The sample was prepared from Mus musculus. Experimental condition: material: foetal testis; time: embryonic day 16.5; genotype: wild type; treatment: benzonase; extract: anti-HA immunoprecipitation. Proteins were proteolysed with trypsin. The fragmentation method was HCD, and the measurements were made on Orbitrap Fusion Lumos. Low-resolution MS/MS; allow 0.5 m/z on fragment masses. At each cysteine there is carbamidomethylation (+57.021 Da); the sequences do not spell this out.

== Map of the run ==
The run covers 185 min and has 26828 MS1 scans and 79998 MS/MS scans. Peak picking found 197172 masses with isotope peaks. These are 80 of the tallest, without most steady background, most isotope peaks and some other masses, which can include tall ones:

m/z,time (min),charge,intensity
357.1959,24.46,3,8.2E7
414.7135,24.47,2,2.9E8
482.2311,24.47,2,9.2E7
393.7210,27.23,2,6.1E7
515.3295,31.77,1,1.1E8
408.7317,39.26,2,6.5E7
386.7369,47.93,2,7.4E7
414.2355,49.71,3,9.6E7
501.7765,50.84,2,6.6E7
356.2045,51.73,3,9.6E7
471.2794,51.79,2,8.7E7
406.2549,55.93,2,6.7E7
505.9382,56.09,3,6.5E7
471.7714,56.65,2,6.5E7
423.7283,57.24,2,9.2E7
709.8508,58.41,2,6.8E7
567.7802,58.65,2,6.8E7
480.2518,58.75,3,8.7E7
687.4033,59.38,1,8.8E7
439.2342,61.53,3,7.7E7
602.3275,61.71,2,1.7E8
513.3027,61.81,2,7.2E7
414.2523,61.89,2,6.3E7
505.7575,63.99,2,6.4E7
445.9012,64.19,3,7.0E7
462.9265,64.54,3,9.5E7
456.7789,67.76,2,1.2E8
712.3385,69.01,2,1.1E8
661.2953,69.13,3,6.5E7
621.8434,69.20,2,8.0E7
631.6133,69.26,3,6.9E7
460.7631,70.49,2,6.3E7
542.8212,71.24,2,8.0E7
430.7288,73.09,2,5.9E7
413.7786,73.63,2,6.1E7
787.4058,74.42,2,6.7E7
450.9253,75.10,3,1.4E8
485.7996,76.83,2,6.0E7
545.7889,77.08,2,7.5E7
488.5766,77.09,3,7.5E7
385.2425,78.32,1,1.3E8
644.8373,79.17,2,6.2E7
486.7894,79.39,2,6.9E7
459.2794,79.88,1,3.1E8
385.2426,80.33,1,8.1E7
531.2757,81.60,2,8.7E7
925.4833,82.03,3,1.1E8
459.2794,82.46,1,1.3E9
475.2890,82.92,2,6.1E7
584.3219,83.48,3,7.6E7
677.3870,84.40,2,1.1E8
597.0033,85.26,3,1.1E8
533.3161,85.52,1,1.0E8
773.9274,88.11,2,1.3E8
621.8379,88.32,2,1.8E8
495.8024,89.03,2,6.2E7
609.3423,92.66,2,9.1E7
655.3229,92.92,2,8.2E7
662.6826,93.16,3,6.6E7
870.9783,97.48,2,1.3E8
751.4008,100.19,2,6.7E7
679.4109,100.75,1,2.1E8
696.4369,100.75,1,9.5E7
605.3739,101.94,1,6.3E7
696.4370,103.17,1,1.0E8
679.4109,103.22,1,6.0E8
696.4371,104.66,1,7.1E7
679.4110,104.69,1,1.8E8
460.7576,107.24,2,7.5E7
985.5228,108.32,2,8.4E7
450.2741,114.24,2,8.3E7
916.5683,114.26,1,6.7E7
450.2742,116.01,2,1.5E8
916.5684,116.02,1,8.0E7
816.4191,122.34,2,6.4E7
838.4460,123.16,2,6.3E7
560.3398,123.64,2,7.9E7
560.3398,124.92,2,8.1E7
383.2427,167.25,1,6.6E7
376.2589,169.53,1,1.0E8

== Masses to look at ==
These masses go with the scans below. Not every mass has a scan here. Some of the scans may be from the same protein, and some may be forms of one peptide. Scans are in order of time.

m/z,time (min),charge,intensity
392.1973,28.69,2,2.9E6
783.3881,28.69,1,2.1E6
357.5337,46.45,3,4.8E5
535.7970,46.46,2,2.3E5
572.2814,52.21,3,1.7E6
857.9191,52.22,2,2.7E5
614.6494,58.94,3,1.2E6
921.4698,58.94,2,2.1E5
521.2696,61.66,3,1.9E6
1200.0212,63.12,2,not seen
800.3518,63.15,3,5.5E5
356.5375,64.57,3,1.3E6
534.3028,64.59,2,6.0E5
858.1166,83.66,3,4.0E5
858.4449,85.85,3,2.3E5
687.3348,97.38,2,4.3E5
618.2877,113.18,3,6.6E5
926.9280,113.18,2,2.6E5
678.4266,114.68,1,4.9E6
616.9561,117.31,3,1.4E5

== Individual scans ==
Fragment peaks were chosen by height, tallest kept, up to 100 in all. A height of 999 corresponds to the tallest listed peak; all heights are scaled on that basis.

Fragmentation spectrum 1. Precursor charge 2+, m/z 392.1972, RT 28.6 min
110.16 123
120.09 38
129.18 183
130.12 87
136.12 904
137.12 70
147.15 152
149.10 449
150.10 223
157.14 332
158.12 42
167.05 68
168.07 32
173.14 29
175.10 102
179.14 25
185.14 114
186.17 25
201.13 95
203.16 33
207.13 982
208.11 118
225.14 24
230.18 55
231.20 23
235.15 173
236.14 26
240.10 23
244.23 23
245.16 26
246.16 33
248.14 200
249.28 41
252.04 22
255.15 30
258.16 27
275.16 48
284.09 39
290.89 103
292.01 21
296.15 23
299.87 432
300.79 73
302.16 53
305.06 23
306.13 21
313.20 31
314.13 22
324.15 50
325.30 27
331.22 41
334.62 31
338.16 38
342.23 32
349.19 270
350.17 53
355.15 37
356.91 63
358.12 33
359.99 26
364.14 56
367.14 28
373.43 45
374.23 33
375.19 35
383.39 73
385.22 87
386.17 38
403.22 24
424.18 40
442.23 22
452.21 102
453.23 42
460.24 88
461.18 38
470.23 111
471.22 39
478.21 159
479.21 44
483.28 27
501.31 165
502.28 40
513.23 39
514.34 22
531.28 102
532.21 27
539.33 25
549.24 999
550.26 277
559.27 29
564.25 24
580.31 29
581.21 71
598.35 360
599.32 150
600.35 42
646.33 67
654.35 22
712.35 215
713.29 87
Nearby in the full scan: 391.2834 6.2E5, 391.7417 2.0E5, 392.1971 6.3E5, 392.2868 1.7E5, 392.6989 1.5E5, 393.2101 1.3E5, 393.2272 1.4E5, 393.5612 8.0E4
Putative peptide: AYAETTK 99%
Fragment matches: 129.18 (y_1-H2O+), 136.12 (immonium Y), 147.15 (y_1+), 207.13 (a_2+), 230.18 (y_2-H2O+), 235.15 (b_2+), 248.14 (y_2+), 331.22 (y_3-H2O+), 349.19 (y_3+), 350.17 (y_3+ 13C), 460.24 (y_4-H2O+), 478.21 (y_4+), 479.21 (y_4+ 13C), 531.28 (y_5-H2O+), 549.24 (y_5+), 550.26 (y_5+ 13C), 712.35 (y_6+), 713.29 (y_6+ 13C)

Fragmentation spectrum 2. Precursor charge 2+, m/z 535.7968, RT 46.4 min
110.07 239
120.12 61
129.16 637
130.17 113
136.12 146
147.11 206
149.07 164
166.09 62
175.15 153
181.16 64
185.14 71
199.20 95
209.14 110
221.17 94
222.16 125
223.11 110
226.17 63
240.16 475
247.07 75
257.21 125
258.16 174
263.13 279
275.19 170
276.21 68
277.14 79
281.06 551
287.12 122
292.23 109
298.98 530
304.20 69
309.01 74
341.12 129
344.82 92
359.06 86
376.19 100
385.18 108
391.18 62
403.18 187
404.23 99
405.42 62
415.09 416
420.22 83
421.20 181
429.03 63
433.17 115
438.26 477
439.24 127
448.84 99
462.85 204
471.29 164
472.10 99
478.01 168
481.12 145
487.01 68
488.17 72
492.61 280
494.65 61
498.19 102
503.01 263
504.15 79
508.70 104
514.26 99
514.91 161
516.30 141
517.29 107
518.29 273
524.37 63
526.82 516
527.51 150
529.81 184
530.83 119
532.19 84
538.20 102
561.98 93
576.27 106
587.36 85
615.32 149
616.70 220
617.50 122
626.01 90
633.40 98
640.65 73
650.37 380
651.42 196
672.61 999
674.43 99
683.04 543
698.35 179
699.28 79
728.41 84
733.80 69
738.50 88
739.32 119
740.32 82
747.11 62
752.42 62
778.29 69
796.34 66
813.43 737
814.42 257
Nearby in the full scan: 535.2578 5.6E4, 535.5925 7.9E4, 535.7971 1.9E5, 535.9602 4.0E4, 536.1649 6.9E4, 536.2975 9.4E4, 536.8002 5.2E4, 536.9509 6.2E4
Putative peptide: EKYLVYQK 99%
Fragment matches: 129.16 (y_1-H2O+), 136.12 (immonium Y), 147.11 (y_1+), 240.16 (b_2-H2O+), 258.16 (b_2+), 275.19 (y_2+), 403.18 (b_3-H2O+), 420.22 (y_3-H2O+), 421.20 (b_3+), 438.26 (y_3+), 439.24 (y_3+ 13C), 471.29 (y_7++), 516.30 (b_4-H2O+), 526.82 (prec-H2O++), 615.32 (b_5-H2O+), 633.40 (b_5+), 650.37 (y_5+), 651.42 (y_5+ 13C), 813.43 (y_6+), 814.42 (y_6+ 13C)

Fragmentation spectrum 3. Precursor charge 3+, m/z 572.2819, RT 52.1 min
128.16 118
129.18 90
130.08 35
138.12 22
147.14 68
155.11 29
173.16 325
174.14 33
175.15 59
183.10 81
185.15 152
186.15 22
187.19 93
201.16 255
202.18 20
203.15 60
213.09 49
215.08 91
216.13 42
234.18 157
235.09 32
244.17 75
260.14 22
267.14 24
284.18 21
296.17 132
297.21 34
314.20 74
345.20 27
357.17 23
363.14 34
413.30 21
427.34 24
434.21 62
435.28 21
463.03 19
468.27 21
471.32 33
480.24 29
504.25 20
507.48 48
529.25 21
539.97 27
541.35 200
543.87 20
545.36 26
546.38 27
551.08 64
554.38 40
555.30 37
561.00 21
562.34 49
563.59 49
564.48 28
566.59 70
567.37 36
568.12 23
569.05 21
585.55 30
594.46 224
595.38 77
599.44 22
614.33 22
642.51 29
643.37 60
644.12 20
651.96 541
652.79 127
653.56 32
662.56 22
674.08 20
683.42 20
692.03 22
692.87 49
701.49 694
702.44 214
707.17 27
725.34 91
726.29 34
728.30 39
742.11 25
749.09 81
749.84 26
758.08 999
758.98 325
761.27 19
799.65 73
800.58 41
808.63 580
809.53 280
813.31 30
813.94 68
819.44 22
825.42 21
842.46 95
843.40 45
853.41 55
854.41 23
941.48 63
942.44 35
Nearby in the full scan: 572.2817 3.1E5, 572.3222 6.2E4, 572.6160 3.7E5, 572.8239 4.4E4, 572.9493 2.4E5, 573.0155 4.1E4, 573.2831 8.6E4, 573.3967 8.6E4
Putative peptide: VTLVDSSCKYQAESK 99%
Fragment matches: 147.14 (y_1+), 173.16 (a_2+), 183.10 (b_2-H2O+), 201.16 (b_2+), 234.18 (y_2+), 296.17 (b_3-H2O+), 314.20 (b_3+), 413.30 (b_4+), 434.21 (y_4+), 435.28 (y_4+ 13C), 562.34 (y_5+), 594.46 (y_10++), 651.96 (y_11++), 701.49 (y_12++), 725.34 (y_6+), 726.29 (y_6+ 13C), 749.09 (y_13-H2O++), 758.08 (y_13++), 808.63 (y_14++), 853.41 (y_7+), 854.41 (y_7+ 13C)

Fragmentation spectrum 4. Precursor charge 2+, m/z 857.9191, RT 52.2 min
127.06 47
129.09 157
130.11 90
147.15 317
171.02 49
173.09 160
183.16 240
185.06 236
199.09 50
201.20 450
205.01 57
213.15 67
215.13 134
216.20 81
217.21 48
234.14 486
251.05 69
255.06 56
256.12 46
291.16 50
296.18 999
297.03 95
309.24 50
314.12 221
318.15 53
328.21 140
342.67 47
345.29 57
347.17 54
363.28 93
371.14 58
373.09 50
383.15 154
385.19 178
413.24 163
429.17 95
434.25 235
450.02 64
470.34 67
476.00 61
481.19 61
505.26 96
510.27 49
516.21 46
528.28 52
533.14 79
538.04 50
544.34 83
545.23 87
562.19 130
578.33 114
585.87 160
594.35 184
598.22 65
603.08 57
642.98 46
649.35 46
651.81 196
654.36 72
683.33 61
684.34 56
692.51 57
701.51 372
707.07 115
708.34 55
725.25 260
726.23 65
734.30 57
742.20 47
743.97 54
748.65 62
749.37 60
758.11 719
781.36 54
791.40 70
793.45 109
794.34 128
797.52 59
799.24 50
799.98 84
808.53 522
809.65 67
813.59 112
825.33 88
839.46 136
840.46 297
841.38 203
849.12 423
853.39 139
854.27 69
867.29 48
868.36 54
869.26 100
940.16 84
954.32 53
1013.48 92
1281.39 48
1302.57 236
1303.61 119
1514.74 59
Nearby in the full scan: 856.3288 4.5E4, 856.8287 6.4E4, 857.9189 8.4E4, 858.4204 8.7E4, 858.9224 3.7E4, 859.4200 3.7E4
The same neutral mass as scan 3, at another charge and at about the same time. Shared peaks include scan 3's y_5+, y_6+, y_7+, y_10++, y_11++, y_12++, y_13++ and y_14++.
Putative peptide: VTLVDSSCKYQAESK 99%
Fragment matches: 129.09 (y_1-H2O+), 147.15 (y_1+), 173.09 (a_2+), 183.16 (b_2-H2O+), 201.20 (b_2+), 234.14 (y_2+), 296.18 (b_3-H2O+), 314.12 (b_3+), 363.28 (y_3+), 385.19 (a_4+), 413.24 (b_4+), 434.25 (y_4+), 510.27 (b_5-H2O+), 528.28 (b_5+), 544.34 (y_5-H2O+), 545.23 (y_5-NH3+), 562.19 (y_5+), 594.35 (y_10++), 651.81 (y_11++), 701.51 (y_12++), 708.34 (y_6-NH3+), 725.25 (y_6+), 726.23 (y_6+ 13C), 758.11 (y_13++), 808.53 (y_14++), 849.12 (prec-H2O++), 853.39 (y_7+), 854.27 (y_7+ 13C), 1013.48 (y_8+), 1302.57 (y_11+), 1303.61 (y_11+ 13C), 1514.74 (y_13+)

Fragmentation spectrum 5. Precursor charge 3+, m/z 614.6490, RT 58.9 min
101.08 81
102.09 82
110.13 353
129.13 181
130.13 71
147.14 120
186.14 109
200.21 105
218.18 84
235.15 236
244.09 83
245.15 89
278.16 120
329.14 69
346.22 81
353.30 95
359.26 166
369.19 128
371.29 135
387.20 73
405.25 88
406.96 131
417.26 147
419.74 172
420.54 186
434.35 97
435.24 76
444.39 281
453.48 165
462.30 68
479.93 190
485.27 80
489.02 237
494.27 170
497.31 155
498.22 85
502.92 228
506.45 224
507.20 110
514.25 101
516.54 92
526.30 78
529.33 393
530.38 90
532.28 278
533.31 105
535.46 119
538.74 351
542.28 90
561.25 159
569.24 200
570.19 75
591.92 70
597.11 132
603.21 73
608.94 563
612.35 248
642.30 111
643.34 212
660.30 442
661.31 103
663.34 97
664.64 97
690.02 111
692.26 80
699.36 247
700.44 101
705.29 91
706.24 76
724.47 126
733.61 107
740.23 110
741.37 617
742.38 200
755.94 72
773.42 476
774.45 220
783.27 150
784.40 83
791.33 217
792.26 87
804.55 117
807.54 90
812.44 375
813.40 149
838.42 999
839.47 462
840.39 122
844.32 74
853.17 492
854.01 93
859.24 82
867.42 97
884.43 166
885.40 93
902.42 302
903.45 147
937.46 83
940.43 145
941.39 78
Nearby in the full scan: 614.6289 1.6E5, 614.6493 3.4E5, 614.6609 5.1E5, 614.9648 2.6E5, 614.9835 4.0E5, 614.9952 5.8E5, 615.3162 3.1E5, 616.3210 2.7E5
Putative peptide: RLVQDEAQELQDAQAK 99%
Fragment matches: 129.13 (a_1+ or y_1-H2O+), 147.14 (y_1+), 218.18 (y_2+), 329.14 (y_3-NH3+), 346.22 (y_3+), 369.19 (b_3+), 371.29 (b_6++), 387.20 (y_7++), 406.96 (b_7++), 417.26 (y_4+), 497.31 (b_4+), 514.25 (y_5-H2O+), 526.30 (b_9-H2O++), 532.28 (y_5+), 533.31 (y_5+ 13C), 535.46 (b_9++), 591.92 (b_10++), 608.94 (prec-H2O+++), 612.35 (b_5+), 642.30 (y_6-H2O+), 643.34 (y_6-NH3+), 660.30 (y_6+), 661.31 (y_6+ 13C), 741.37 (b_6+), 742.38 (b_6+ 13C), 773.42 (y_7+), 774.45 (y_7+ 13C), 812.44 (b_7+), 813.40 (b_7+ 13C), 902.42 (y_8+), 903.45 (y_8+ 13C), 940.43 (b_8+), 941.39 (b_8+ 13C)

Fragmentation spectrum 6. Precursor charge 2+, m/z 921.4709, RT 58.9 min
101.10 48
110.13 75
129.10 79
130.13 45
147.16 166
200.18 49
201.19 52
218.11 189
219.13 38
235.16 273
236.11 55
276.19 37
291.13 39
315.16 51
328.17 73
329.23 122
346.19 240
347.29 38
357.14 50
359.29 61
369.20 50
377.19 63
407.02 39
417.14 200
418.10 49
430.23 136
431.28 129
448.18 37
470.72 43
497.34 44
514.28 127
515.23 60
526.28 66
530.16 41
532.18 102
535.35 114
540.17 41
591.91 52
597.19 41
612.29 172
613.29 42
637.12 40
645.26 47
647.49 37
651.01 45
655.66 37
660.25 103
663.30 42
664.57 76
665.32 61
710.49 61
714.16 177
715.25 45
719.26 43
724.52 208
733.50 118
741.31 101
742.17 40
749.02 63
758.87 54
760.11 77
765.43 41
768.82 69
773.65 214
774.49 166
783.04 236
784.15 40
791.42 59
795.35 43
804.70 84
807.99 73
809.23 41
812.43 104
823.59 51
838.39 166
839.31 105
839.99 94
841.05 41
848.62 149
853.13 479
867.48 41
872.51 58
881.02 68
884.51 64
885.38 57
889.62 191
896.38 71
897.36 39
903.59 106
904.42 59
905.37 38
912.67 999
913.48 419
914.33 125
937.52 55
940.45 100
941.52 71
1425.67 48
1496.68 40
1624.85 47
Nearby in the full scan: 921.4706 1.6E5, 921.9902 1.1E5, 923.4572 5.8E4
The same neutral mass as scan 5, at another charge and at about the same time. The peaks in common include that scan's b_9++, y_1+, y_2+, y_3+, y_4+, y_5+, y_6+ and y_7+.
Putative peptide: RLVQDEAQELQDAQAK 99%
Fragment matches: 147.16 (y_1+), 200.18 (y_2-H2O+), 201.19 (y_2-NH3+), 218.11 (y_2+), 328.17 (y_3-H2O+), 329.23 (y_3-NH3+), 346.19 (y_3+), 369.20 (b_3+), 417.14 (y_4+), 418.10 (y_4+ 13C), 497.34 (b_4+), 514.28 (y_5-H2O+), 532.18 (y_5+), 535.35 (b_9++), 612.29 (b_5+), 613.29 (b_5+ 13C), 660.25 (y_6+), 724.52 (b_6-NH3+), 741.31 (b_6+), 742.17 (b_6+ 13C), 773.65 (y_7+), 795.35 (b_7-NH3+), 812.43 (b_7+), 848.62 (b_15++), 884.51 (y_8-H2O+), 912.67 (prec-H2O++), 940.45 (b_8+), 941.52 (b_8+ 13C), 1425.67 (b_12+), 1496.68 (b_13+), 1624.85 (b_14+)

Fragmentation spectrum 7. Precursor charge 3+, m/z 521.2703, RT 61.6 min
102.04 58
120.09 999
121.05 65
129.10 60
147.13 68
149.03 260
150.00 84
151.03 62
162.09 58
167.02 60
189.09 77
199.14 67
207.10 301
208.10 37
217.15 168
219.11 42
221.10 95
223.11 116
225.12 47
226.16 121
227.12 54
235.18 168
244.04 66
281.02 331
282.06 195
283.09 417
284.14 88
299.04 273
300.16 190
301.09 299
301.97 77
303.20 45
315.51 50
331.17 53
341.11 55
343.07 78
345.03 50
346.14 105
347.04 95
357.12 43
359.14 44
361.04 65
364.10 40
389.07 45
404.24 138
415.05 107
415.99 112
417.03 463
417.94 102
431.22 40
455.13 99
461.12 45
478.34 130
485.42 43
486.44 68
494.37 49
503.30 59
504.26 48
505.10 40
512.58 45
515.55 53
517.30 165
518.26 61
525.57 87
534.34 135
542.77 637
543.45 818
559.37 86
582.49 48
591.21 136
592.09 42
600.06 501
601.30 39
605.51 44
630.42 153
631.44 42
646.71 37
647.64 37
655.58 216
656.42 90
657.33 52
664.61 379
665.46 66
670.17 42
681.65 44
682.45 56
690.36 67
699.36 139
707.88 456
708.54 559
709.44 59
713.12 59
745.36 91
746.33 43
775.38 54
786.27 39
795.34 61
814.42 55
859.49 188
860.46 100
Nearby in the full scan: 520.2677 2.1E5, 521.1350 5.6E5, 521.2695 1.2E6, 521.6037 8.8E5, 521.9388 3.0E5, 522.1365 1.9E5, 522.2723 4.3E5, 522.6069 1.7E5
Putative peptide: FSENPQNDLLTRK 99%
Fragment matches: 120.09 (immonium F), 129.10 (y_1-H2O+), 147.13 (y_1+), 207.10 (a_2+), 217.15 (b_2-H2O+), 235.18 (b_2+), 346.14 (b_3-H2O+), 364.10 (b_3+), 404.24 (y_3+), 461.12 (b_4-NH3+), 494.37 (y_8++), 517.30 (y_4+), 518.26 (y_4+ 13C), 542.77 (y_9++), 600.06 (y_10++), 630.42 (y_5+), 631.44 (y_5+ 13C), 664.61 (y_11++), 707.88 (y_12++), 708.54 (b_12++), 745.36 (y_6+), 746.33 (y_6+ 13C), 859.49 (y_7+), 860.46 (y_7+ 13C)

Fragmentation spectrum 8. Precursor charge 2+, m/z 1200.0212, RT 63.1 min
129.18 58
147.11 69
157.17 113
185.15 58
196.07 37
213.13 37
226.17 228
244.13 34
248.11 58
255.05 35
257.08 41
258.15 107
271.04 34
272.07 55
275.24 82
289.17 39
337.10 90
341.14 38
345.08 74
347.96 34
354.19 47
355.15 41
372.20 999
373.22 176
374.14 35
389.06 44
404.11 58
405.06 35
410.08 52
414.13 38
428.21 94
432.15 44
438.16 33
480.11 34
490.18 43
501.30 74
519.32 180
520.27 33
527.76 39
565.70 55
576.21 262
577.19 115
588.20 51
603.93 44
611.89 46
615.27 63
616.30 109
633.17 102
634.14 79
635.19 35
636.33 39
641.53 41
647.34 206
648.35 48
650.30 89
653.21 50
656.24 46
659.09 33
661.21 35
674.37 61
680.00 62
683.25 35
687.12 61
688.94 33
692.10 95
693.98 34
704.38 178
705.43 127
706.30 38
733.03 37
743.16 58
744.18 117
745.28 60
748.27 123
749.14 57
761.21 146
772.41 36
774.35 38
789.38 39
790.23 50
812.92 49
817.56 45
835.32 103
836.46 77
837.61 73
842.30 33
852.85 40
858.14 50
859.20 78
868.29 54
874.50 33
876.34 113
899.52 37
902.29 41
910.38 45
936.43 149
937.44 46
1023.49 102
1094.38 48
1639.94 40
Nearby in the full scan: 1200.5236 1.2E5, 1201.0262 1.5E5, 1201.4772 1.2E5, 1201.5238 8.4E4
Putative peptide: SPSCSNQDSGDAVASTSTAGFPQK 99%
Fragment matches: 129.18 (y_1-H2O+), 147.11 (y_1+), 157.17 (a_2+), 185.15 (b_2+), 244.13 (a_3+), 257.08 (y_2-H2O+), 258.15 (y_2-NH3+), 272.07 (b_3+), 275.24 (y_2+), 354.19 (y_3-H2O+), 372.20 (y_3+), 373.22 (y_3+ 13C), 404.11 (a_4+), 414.13 (b_4-H2O+), 432.15 (b_4+), 519.32 (y_4+), 520.27 (y_4+ 13C), 576.21 (y_5+), 577.19 (y_5+ 13C), 615.27 (b_6-H2O+), 616.30 (b_6-NH3+), 633.17 (b_6+), 647.34 (y_6+), 648.35 (y_6+ 13C), 743.16 (b_7-H2O+), 744.18 (b_7-NH3+), 745.28 (b_7-NH3+ 13C), 748.27 (y_7+), 749.14 (y_7+ 13C), 761.21 (b_7+), 835.32 (y_8+), 859.20 (b_8-NH3+), 876.34 (b_8+), 936.43 (y_9+), 937.44 (y_9+ 13C), 1023.49 (y_10+), 1094.38 (y_11+)

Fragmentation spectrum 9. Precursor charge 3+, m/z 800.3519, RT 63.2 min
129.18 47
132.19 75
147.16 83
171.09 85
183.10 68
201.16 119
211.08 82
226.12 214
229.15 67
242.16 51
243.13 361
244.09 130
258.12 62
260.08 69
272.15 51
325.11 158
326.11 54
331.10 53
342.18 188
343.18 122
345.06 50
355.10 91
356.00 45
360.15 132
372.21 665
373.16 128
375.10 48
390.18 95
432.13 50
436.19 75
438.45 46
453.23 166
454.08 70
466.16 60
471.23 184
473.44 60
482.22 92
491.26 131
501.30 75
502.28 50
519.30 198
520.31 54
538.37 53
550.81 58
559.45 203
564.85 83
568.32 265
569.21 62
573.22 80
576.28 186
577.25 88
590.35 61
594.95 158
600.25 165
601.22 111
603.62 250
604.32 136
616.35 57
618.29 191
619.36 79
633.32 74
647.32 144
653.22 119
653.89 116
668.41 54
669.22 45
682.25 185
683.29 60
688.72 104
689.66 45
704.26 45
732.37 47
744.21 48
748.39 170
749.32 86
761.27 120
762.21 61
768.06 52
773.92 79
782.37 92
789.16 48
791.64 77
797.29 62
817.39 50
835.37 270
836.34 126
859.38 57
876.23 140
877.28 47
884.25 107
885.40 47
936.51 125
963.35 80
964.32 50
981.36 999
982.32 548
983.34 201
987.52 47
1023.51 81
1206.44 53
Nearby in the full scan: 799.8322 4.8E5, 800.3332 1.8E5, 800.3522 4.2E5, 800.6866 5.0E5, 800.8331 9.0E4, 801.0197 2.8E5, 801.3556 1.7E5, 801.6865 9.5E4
Same neutral mass as scan 8, in a different charge state and at about the same time. The peaks in common include scan 8's y_3+, y_4+, y_5+, y_6+, y_7+, y_8+, y_9+ and y_10+.
Putative peptide: SPSCSNQDSGDAVASTSTAGFPQK 99%
Fragment matches: 147.16 (y_1+), 258.12 (y_2-NH3+), 272.15 (b_3+), 372.21 (y_3+), 373.16 (y_3+ 13C), 432.13 (b_4+), 519.30 (y_4+), 520.31 (y_4+ 13C), 576.28 (y_5+), 577.25 (y_5+ 13C), 603.62 (b_12++), 647.32 (y_6+), 653.22 (b_13++), 688.72 (b_14++), 732.37 (b_15++), 744.21 (b_7-NH3+), 748.39 (y_7+), 749.32 (y_7+ 13C), 761.27 (b_7+), 762.21 (b_7+ 13C), 835.37 (y_8+), 836.34 (y_8+ 13C), 876.23 (b_8+), 877.28 (b_8+ 13C), 884.25 (y_18++), 936.51 (y_9+), 963.35 (b_9+), 964.32 (b_9+ 13C), 1023.51 (y_10+), 1206.44 (b_12+)

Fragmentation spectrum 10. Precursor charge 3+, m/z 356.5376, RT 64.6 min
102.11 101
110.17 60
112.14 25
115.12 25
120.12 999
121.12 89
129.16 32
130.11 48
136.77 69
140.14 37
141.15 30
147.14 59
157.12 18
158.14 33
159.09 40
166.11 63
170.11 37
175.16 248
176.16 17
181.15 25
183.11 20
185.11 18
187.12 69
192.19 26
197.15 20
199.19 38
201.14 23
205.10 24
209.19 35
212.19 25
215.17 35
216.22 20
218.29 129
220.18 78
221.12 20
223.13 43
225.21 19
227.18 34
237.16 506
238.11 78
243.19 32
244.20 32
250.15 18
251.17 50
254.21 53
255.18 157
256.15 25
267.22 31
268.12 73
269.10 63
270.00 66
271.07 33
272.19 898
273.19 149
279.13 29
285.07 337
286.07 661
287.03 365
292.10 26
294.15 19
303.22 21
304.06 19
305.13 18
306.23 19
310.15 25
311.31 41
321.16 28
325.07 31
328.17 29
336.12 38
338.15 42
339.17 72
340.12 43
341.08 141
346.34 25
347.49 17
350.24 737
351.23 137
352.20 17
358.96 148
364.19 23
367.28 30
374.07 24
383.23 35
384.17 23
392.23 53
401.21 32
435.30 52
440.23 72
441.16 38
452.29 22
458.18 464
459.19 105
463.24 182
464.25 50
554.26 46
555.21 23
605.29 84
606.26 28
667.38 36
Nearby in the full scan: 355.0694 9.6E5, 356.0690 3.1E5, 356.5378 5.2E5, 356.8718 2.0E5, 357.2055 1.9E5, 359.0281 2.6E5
Putative peptide: VHIIFGEPR 99%
Fragment matches: 120.12 (immonium F), 175.16 (y_1+), 209.19 (a_2+), 237.16 (b_2+), 255.18 (y_2-NH3+), 272.19 (y_2+), 350.24 (b_3+), 351.23 (b_3+ 13C), 401.21 (y_3+), 458.18 (y_4+), 459.19 (y_4+ 13C), 463.24 (b_4+), 464.25 (b_4+ 13C), 605.29 (y_5+), 606.26 (y_5+ 13C), 667.38 (b_6+)

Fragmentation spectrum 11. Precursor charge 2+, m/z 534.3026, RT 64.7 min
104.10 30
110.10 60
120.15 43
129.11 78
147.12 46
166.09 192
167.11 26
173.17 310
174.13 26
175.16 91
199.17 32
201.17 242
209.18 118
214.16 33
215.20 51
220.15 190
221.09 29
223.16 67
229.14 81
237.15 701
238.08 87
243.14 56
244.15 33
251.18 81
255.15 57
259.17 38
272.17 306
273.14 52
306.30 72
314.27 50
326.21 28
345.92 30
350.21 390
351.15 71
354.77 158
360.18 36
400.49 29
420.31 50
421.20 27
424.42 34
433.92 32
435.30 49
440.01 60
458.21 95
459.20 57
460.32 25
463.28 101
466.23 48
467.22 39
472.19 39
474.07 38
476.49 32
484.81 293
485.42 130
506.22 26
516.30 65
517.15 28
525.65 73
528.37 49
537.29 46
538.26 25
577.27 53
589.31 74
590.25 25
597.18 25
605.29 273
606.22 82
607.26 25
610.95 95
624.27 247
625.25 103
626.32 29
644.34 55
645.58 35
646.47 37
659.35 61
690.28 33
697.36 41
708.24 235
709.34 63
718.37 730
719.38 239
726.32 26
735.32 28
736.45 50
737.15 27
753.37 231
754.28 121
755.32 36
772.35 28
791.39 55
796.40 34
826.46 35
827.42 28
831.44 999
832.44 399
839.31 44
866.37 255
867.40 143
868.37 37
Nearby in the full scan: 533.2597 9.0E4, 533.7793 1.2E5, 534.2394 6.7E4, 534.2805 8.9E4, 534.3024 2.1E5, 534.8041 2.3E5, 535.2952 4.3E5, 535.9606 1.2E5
Same neutral mass as scan 10, in a different charge state and at about the same time. Shared peaks include that scan's b_2+, b_3+, b_4+, y_1+, y_2+, y_4+ and y_5+.
Putative peptide: VHIIFGEPR 99%
Fragment matches: 110.10 (immonium H), 120.15 (immonium F), 175.16 (y_1+), 209.18 (a_2+), 237.15 (b_2+), 255.15 (y_2-NH3+), 272.17 (y_2+), 350.21 (b_3+), 351.15 (b_3+ 13C), 458.21 (y_4+), 463.28 (b_4+), 484.81 (y_8++), 605.29 (y_5+), 606.22 (y_5+ 13C), 718.37 (y_6+), 719.38 (y_6+ 13C), 796.40 (b_7+), 831.44 (y_7+), 832.44 (y_7+ 13C)

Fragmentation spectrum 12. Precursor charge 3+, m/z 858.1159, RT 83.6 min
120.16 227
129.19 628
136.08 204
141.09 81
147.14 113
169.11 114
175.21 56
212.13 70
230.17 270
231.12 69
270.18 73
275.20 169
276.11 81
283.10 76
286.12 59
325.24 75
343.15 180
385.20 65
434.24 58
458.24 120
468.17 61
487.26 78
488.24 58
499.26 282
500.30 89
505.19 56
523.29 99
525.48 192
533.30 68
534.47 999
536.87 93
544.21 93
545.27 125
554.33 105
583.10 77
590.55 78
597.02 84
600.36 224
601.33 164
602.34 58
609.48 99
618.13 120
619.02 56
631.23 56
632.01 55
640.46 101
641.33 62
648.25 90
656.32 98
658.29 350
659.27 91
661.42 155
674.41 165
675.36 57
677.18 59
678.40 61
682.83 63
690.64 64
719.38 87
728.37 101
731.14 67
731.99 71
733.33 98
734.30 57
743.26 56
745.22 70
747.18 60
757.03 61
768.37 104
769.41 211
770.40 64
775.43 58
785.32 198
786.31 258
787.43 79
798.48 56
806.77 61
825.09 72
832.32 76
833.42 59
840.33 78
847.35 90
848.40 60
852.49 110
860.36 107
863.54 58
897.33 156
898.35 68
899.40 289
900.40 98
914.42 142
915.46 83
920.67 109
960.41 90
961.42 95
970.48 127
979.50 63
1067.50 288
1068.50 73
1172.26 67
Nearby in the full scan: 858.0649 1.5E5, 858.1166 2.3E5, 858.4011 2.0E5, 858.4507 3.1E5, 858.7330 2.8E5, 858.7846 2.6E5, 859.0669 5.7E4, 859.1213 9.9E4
Putative peptide: TKTETITGFQVDAIPANGQTPVQR 99%
Fragment matches: 120.16 (immonium F), 175.21 (y_1+), 212.13 (b_2-H2O+), 230.17 (b_2+), 286.12 (y_2-NH3+), 385.20 (y_3-NH3+), 499.26 (y_4+), 500.30 (y_4+ 13C), 533.30 (a_5+), 534.47 (y_10++), 544.21 (b_5-NH3+), 554.33 (b_10++), 600.36 (y_5+), 656.32 (b_6-H2O+), 661.42 (b_12++), 674.41 (b_6+), 675.36 (b_6+ 13C), 728.37 (y_6+), 733.33 (y_14++), 768.37 (y_7-NH3+), 775.43 (b_7+), 785.32 (y_7+), 832.32 (b_8+), 899.40 (y_8+), 900.40 (y_8+ 13C), 961.42 (b_9-H2O+), 970.48 (y_9+), 979.50 (b_9+), 1067.50 (y_10+), 1068.50 (y_10+ 13C), 1172.26 (y_22++)

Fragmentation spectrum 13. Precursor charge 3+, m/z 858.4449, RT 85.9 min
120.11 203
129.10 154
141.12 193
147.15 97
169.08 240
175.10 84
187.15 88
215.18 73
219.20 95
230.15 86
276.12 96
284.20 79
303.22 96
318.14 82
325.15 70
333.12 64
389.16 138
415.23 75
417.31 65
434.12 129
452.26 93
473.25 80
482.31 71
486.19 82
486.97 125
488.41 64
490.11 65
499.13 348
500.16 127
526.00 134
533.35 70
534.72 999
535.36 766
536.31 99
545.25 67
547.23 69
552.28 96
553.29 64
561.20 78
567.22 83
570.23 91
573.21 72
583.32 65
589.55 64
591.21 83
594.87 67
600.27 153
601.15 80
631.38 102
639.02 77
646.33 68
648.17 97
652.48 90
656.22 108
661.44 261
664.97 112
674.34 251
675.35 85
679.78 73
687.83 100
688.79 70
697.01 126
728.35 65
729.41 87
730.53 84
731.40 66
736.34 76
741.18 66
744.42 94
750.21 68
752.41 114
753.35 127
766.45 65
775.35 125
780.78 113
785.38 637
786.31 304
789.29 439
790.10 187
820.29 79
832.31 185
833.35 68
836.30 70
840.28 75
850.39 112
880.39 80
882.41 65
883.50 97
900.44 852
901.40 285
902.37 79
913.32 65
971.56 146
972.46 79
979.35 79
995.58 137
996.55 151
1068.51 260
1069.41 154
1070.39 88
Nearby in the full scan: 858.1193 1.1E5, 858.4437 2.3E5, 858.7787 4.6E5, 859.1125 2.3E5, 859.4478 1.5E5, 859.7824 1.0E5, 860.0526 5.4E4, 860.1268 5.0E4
Relative to scan 12, this peptide measures about 0.99 Da heavier. Shared peaks include that scan's b_8+, b_12++, y_1+, y_4+, y_5+, y_6+, y_7+ and y_10++.
Putative peptide: TKTETITGFQVDAIPAN[+0.9840]GQTPVQR 95%
Fragment matches: 120.11 (immonium F), 175.10 (y_1+), 230.15 (b_2+), 303.22 (y_2+), 486.19 (y_9++), 499.13 (y_4+), 500.16 (y_4+ 13C), 534.72 (y_10++), 561.20 (b_5+), 583.32 (y_5-NH3+), 600.27 (y_5+), 601.15 (y_5+ 13C), 646.33 (a_6+), 652.48 (b_12-H2O++), 661.44 (b_12++), 674.34 (b_6+), 675.35 (b_6+ 13C), 687.83 (b_13-H2O++), 697.01 (b_13++), 728.35 (y_6+), 744.42 (b_14-H2O++), 753.35 (b_14++), 775.35 (b_7+), 785.38 (y_7+), 786.31 (y_7+ 13C), 832.31 (b_8+), 833.35 (b_8+ 13C), 882.41 (y_8-H2O+), 900.44 (y_8+), 901.40 (y_8+ 13C), 971.56 (y_9+), 972.46 (y_9+ 13C), 1068.51 (y_10+), 1069.41 (y_10+ 13C)

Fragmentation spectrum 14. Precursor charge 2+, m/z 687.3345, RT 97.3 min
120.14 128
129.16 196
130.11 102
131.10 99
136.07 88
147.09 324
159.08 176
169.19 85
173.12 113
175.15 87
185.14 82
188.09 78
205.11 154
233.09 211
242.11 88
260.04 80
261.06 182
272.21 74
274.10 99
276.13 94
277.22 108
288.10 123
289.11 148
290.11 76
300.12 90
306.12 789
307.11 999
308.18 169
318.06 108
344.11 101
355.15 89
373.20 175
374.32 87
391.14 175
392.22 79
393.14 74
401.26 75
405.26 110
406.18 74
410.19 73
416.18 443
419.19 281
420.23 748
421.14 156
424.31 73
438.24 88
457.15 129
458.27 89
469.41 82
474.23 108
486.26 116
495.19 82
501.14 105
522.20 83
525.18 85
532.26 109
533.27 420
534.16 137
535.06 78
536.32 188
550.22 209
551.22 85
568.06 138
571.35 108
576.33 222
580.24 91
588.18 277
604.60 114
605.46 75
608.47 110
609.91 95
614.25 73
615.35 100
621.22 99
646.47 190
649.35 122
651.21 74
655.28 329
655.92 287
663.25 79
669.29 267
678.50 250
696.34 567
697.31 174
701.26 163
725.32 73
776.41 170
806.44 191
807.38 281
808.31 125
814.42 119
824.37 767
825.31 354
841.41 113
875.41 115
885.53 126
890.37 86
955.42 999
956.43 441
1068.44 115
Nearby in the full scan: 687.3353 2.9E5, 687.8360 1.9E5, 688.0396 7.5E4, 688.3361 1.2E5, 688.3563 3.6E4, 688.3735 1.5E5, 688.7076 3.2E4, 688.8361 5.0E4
Putative peptide: TGM[+15.9949]LMQYLLCK 99%
Fragment matches: 136.07 (immonium Y), 147.09 (y_1+), 159.08 (b_2+), 288.10 (b_3-H2O+), 306.12 (b_3+), 307.11 (y_2+), 391.14 (a_4+), 401.26 (b_4-H2O+), 419.19 (b_4+), 420.23 (y_3+), 421.14 (y_3+ 13C), 532.26 (b_5-H2O+), 533.27 (y_4+), 534.16 (y_4+ 13C), 550.22 (b_5+), 551.22 (b_5+ 13C), 608.47 (y_9++), 678.50 (prec-H2O++), 696.34 (y_5+), 697.31 (y_5+ 13C), 807.38 (y_6-NH3+), 808.31 (y_6-NH3+ 13C), 824.37 (y_6+), 825.31 (y_6+ 13C), 841.41 (b_7+), 955.42 (y_7+), 956.43 (y_7+ 13C), 1068.44 (y_8+)

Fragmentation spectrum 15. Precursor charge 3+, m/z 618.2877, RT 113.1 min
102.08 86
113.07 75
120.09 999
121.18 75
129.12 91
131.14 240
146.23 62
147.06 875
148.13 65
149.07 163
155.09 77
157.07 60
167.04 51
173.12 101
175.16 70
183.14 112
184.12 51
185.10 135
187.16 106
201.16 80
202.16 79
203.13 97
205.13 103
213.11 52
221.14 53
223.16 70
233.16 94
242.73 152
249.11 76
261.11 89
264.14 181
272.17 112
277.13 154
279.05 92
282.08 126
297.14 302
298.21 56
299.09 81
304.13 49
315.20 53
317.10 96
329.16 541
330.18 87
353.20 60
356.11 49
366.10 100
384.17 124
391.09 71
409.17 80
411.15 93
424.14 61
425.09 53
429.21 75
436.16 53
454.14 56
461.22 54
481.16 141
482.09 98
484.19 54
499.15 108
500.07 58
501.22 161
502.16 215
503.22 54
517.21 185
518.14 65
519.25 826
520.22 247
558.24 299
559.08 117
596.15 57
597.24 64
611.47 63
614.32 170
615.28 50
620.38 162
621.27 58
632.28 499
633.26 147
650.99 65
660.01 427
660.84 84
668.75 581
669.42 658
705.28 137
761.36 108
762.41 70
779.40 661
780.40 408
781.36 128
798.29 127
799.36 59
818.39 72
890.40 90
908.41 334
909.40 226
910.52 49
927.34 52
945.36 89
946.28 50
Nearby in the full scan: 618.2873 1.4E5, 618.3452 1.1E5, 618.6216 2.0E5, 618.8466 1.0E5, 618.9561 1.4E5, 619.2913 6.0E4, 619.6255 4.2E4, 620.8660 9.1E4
Putative peptide: EANSDPPSFEFLW[+3.9949]GPR 90%
Fragment matches: 102.08 (a_1+), 120.09 (immonium F), 157.07 (y_1-H2O+), 173.12 (a_2+), 175.16 (y_1+), 183.14 (b_2-H2O+), 201.16 (b_2+), 272.17 (y_2+), 297.14 (b_3-H2O+), 315.20 (b_3+), 329.16 (y_3+), 384.17 (b_4-H2O+), 499.15 (b_5-H2O+), 501.22 (y_4-H2O+), 517.21 (b_5+), 518.14 (b_5+ 13C), 519.25 (y_4+), 520.22 (y_4+ 13C), 597.24 (b_6-NH3+), 614.32 (b_6+ or y_5-H2O+), 620.38 (y_10++), 632.28 (y_5+), 633.26 (y_5+ 13C), 660.01 (y_11-H2O++), 668.75 (y_11++), 779.40 (y_6+), 780.40 (y_6+ 13C), 798.29 (b_8+), 799.36 (b_8+ 13C), 890.40 (y_7-H2O+), 908.41 (y_7+), 909.40 (y_7+ 13C), 927.34 (b_9-H2O+), 945.36 (b_9+), 946.28 (b_9+ 13C)

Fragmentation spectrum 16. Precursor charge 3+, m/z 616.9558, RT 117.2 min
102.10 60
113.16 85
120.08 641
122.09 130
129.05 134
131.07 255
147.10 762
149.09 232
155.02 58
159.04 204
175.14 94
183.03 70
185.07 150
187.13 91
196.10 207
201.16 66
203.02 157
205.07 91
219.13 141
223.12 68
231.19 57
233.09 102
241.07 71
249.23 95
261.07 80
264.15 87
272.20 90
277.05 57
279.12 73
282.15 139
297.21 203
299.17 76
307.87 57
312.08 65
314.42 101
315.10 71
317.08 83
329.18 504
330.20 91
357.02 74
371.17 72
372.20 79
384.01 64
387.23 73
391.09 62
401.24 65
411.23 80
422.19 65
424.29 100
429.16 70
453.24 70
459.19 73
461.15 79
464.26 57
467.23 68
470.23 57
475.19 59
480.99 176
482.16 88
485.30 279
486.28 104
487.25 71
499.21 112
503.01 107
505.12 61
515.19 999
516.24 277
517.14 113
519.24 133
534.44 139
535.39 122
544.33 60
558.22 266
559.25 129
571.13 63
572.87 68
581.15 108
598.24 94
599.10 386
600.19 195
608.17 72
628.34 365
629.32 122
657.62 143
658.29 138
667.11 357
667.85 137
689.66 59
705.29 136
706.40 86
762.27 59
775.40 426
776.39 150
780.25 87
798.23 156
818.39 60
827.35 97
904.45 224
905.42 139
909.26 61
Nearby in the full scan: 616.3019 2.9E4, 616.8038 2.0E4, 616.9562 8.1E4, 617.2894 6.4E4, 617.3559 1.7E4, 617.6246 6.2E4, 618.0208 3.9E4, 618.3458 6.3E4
Compared with scan 15, this peptide measures about 4.00 Da lighter. Shared peaks include that scan's b_2+, b_3+, b_8+, y_1+, y_2+ and y_3+. Moved by the same mass, divided by the ion's charge: scan 15's y_4+ to 515.19, y_5+ to 628.34, y_6+ to 775.40, y_7+ to 904.45, y_11++ to 667.11.
Putative peptide: EANSDPPSFEFLWGPR 99%
Fragment matches: 102.10 (a_1+), 120.08 (immonium F), 159.04 (immonium W), 175.14 (y_1+), 183.03 (b_2-H2O+), 201.16 (b_2+), 272.20 (y_2+), 315.10 (b_3+), 329.18 (y_3+), 499.21 (b_5-H2O+), 515.19 (y_4+), 516.24 (y_4+ 13C), 628.34 (y_5+), 629.32 (y_5+ 13C), 667.11 (y_11++), 667.85 (b_12++), 775.40 (y_6+), 776.39 (y_6+ 13C), 780.25 (b_8-H2O+ or b_14-H2O++), 798.23 (b_8+), 904.45 (y_7+), 905.42 (y_7+ 13C)

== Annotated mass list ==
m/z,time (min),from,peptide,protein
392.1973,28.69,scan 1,AYAETTK,Mageb4
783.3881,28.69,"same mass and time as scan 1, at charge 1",AYAETTK,Mageb4
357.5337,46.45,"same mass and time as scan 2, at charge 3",EKYLVYQK,Mageb4
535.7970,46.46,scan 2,EKYLVYQK,Mageb4
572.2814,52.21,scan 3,VTLVDSSCKYQAESK,Mageb4
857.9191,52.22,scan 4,VTLVDSSCKYQAESK,Mageb4
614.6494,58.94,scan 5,RLVQDEAQELQDAQAK,Mageb4
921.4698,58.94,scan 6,RLVQDEAQELQDAQAK,Mageb4
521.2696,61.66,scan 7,FSENPQNDLLTRK,Mageb4
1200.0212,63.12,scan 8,SPSCSNQDSGDAVASTSTAGFPQK,Mageb4
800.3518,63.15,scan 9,SPSCSNQDSGDAVASTSTAGFPQK,Mageb4
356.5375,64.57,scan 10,VHIIFGEPR,Mageb4
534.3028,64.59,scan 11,VHIIFGEPR,Mageb4
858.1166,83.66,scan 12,TKTETITGFQVDAIPANGQTPVQR,Fn1
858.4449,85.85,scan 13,TKTETITGFQVDAIPAN[+0.9840]GQTPVQR,Fn1
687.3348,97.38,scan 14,TGM[+15.9949]LMQYLLCK,Mageb4
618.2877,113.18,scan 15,EANSDPPSFEFLW[+3.9949]GPR,Mageb4
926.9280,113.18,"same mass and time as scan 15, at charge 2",EANSDPPSFEFLW[+3.9949]GPR,Mageb4
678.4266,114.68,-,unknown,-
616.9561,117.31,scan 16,EANSDPPSFEFLWGPR,Mageb4

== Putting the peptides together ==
- Scans 1, 2, 3, 4, 5, 6, 7, 8, 9, 10, 11, 14, 15 and 16: 9 peptides of Melanoma-associated antigen B4 (Mageb4, A2A9R3). These scans cover residues 16-31, 38-61, 102-125, 237-245, 255-285 and 338-352 of its 556 residues.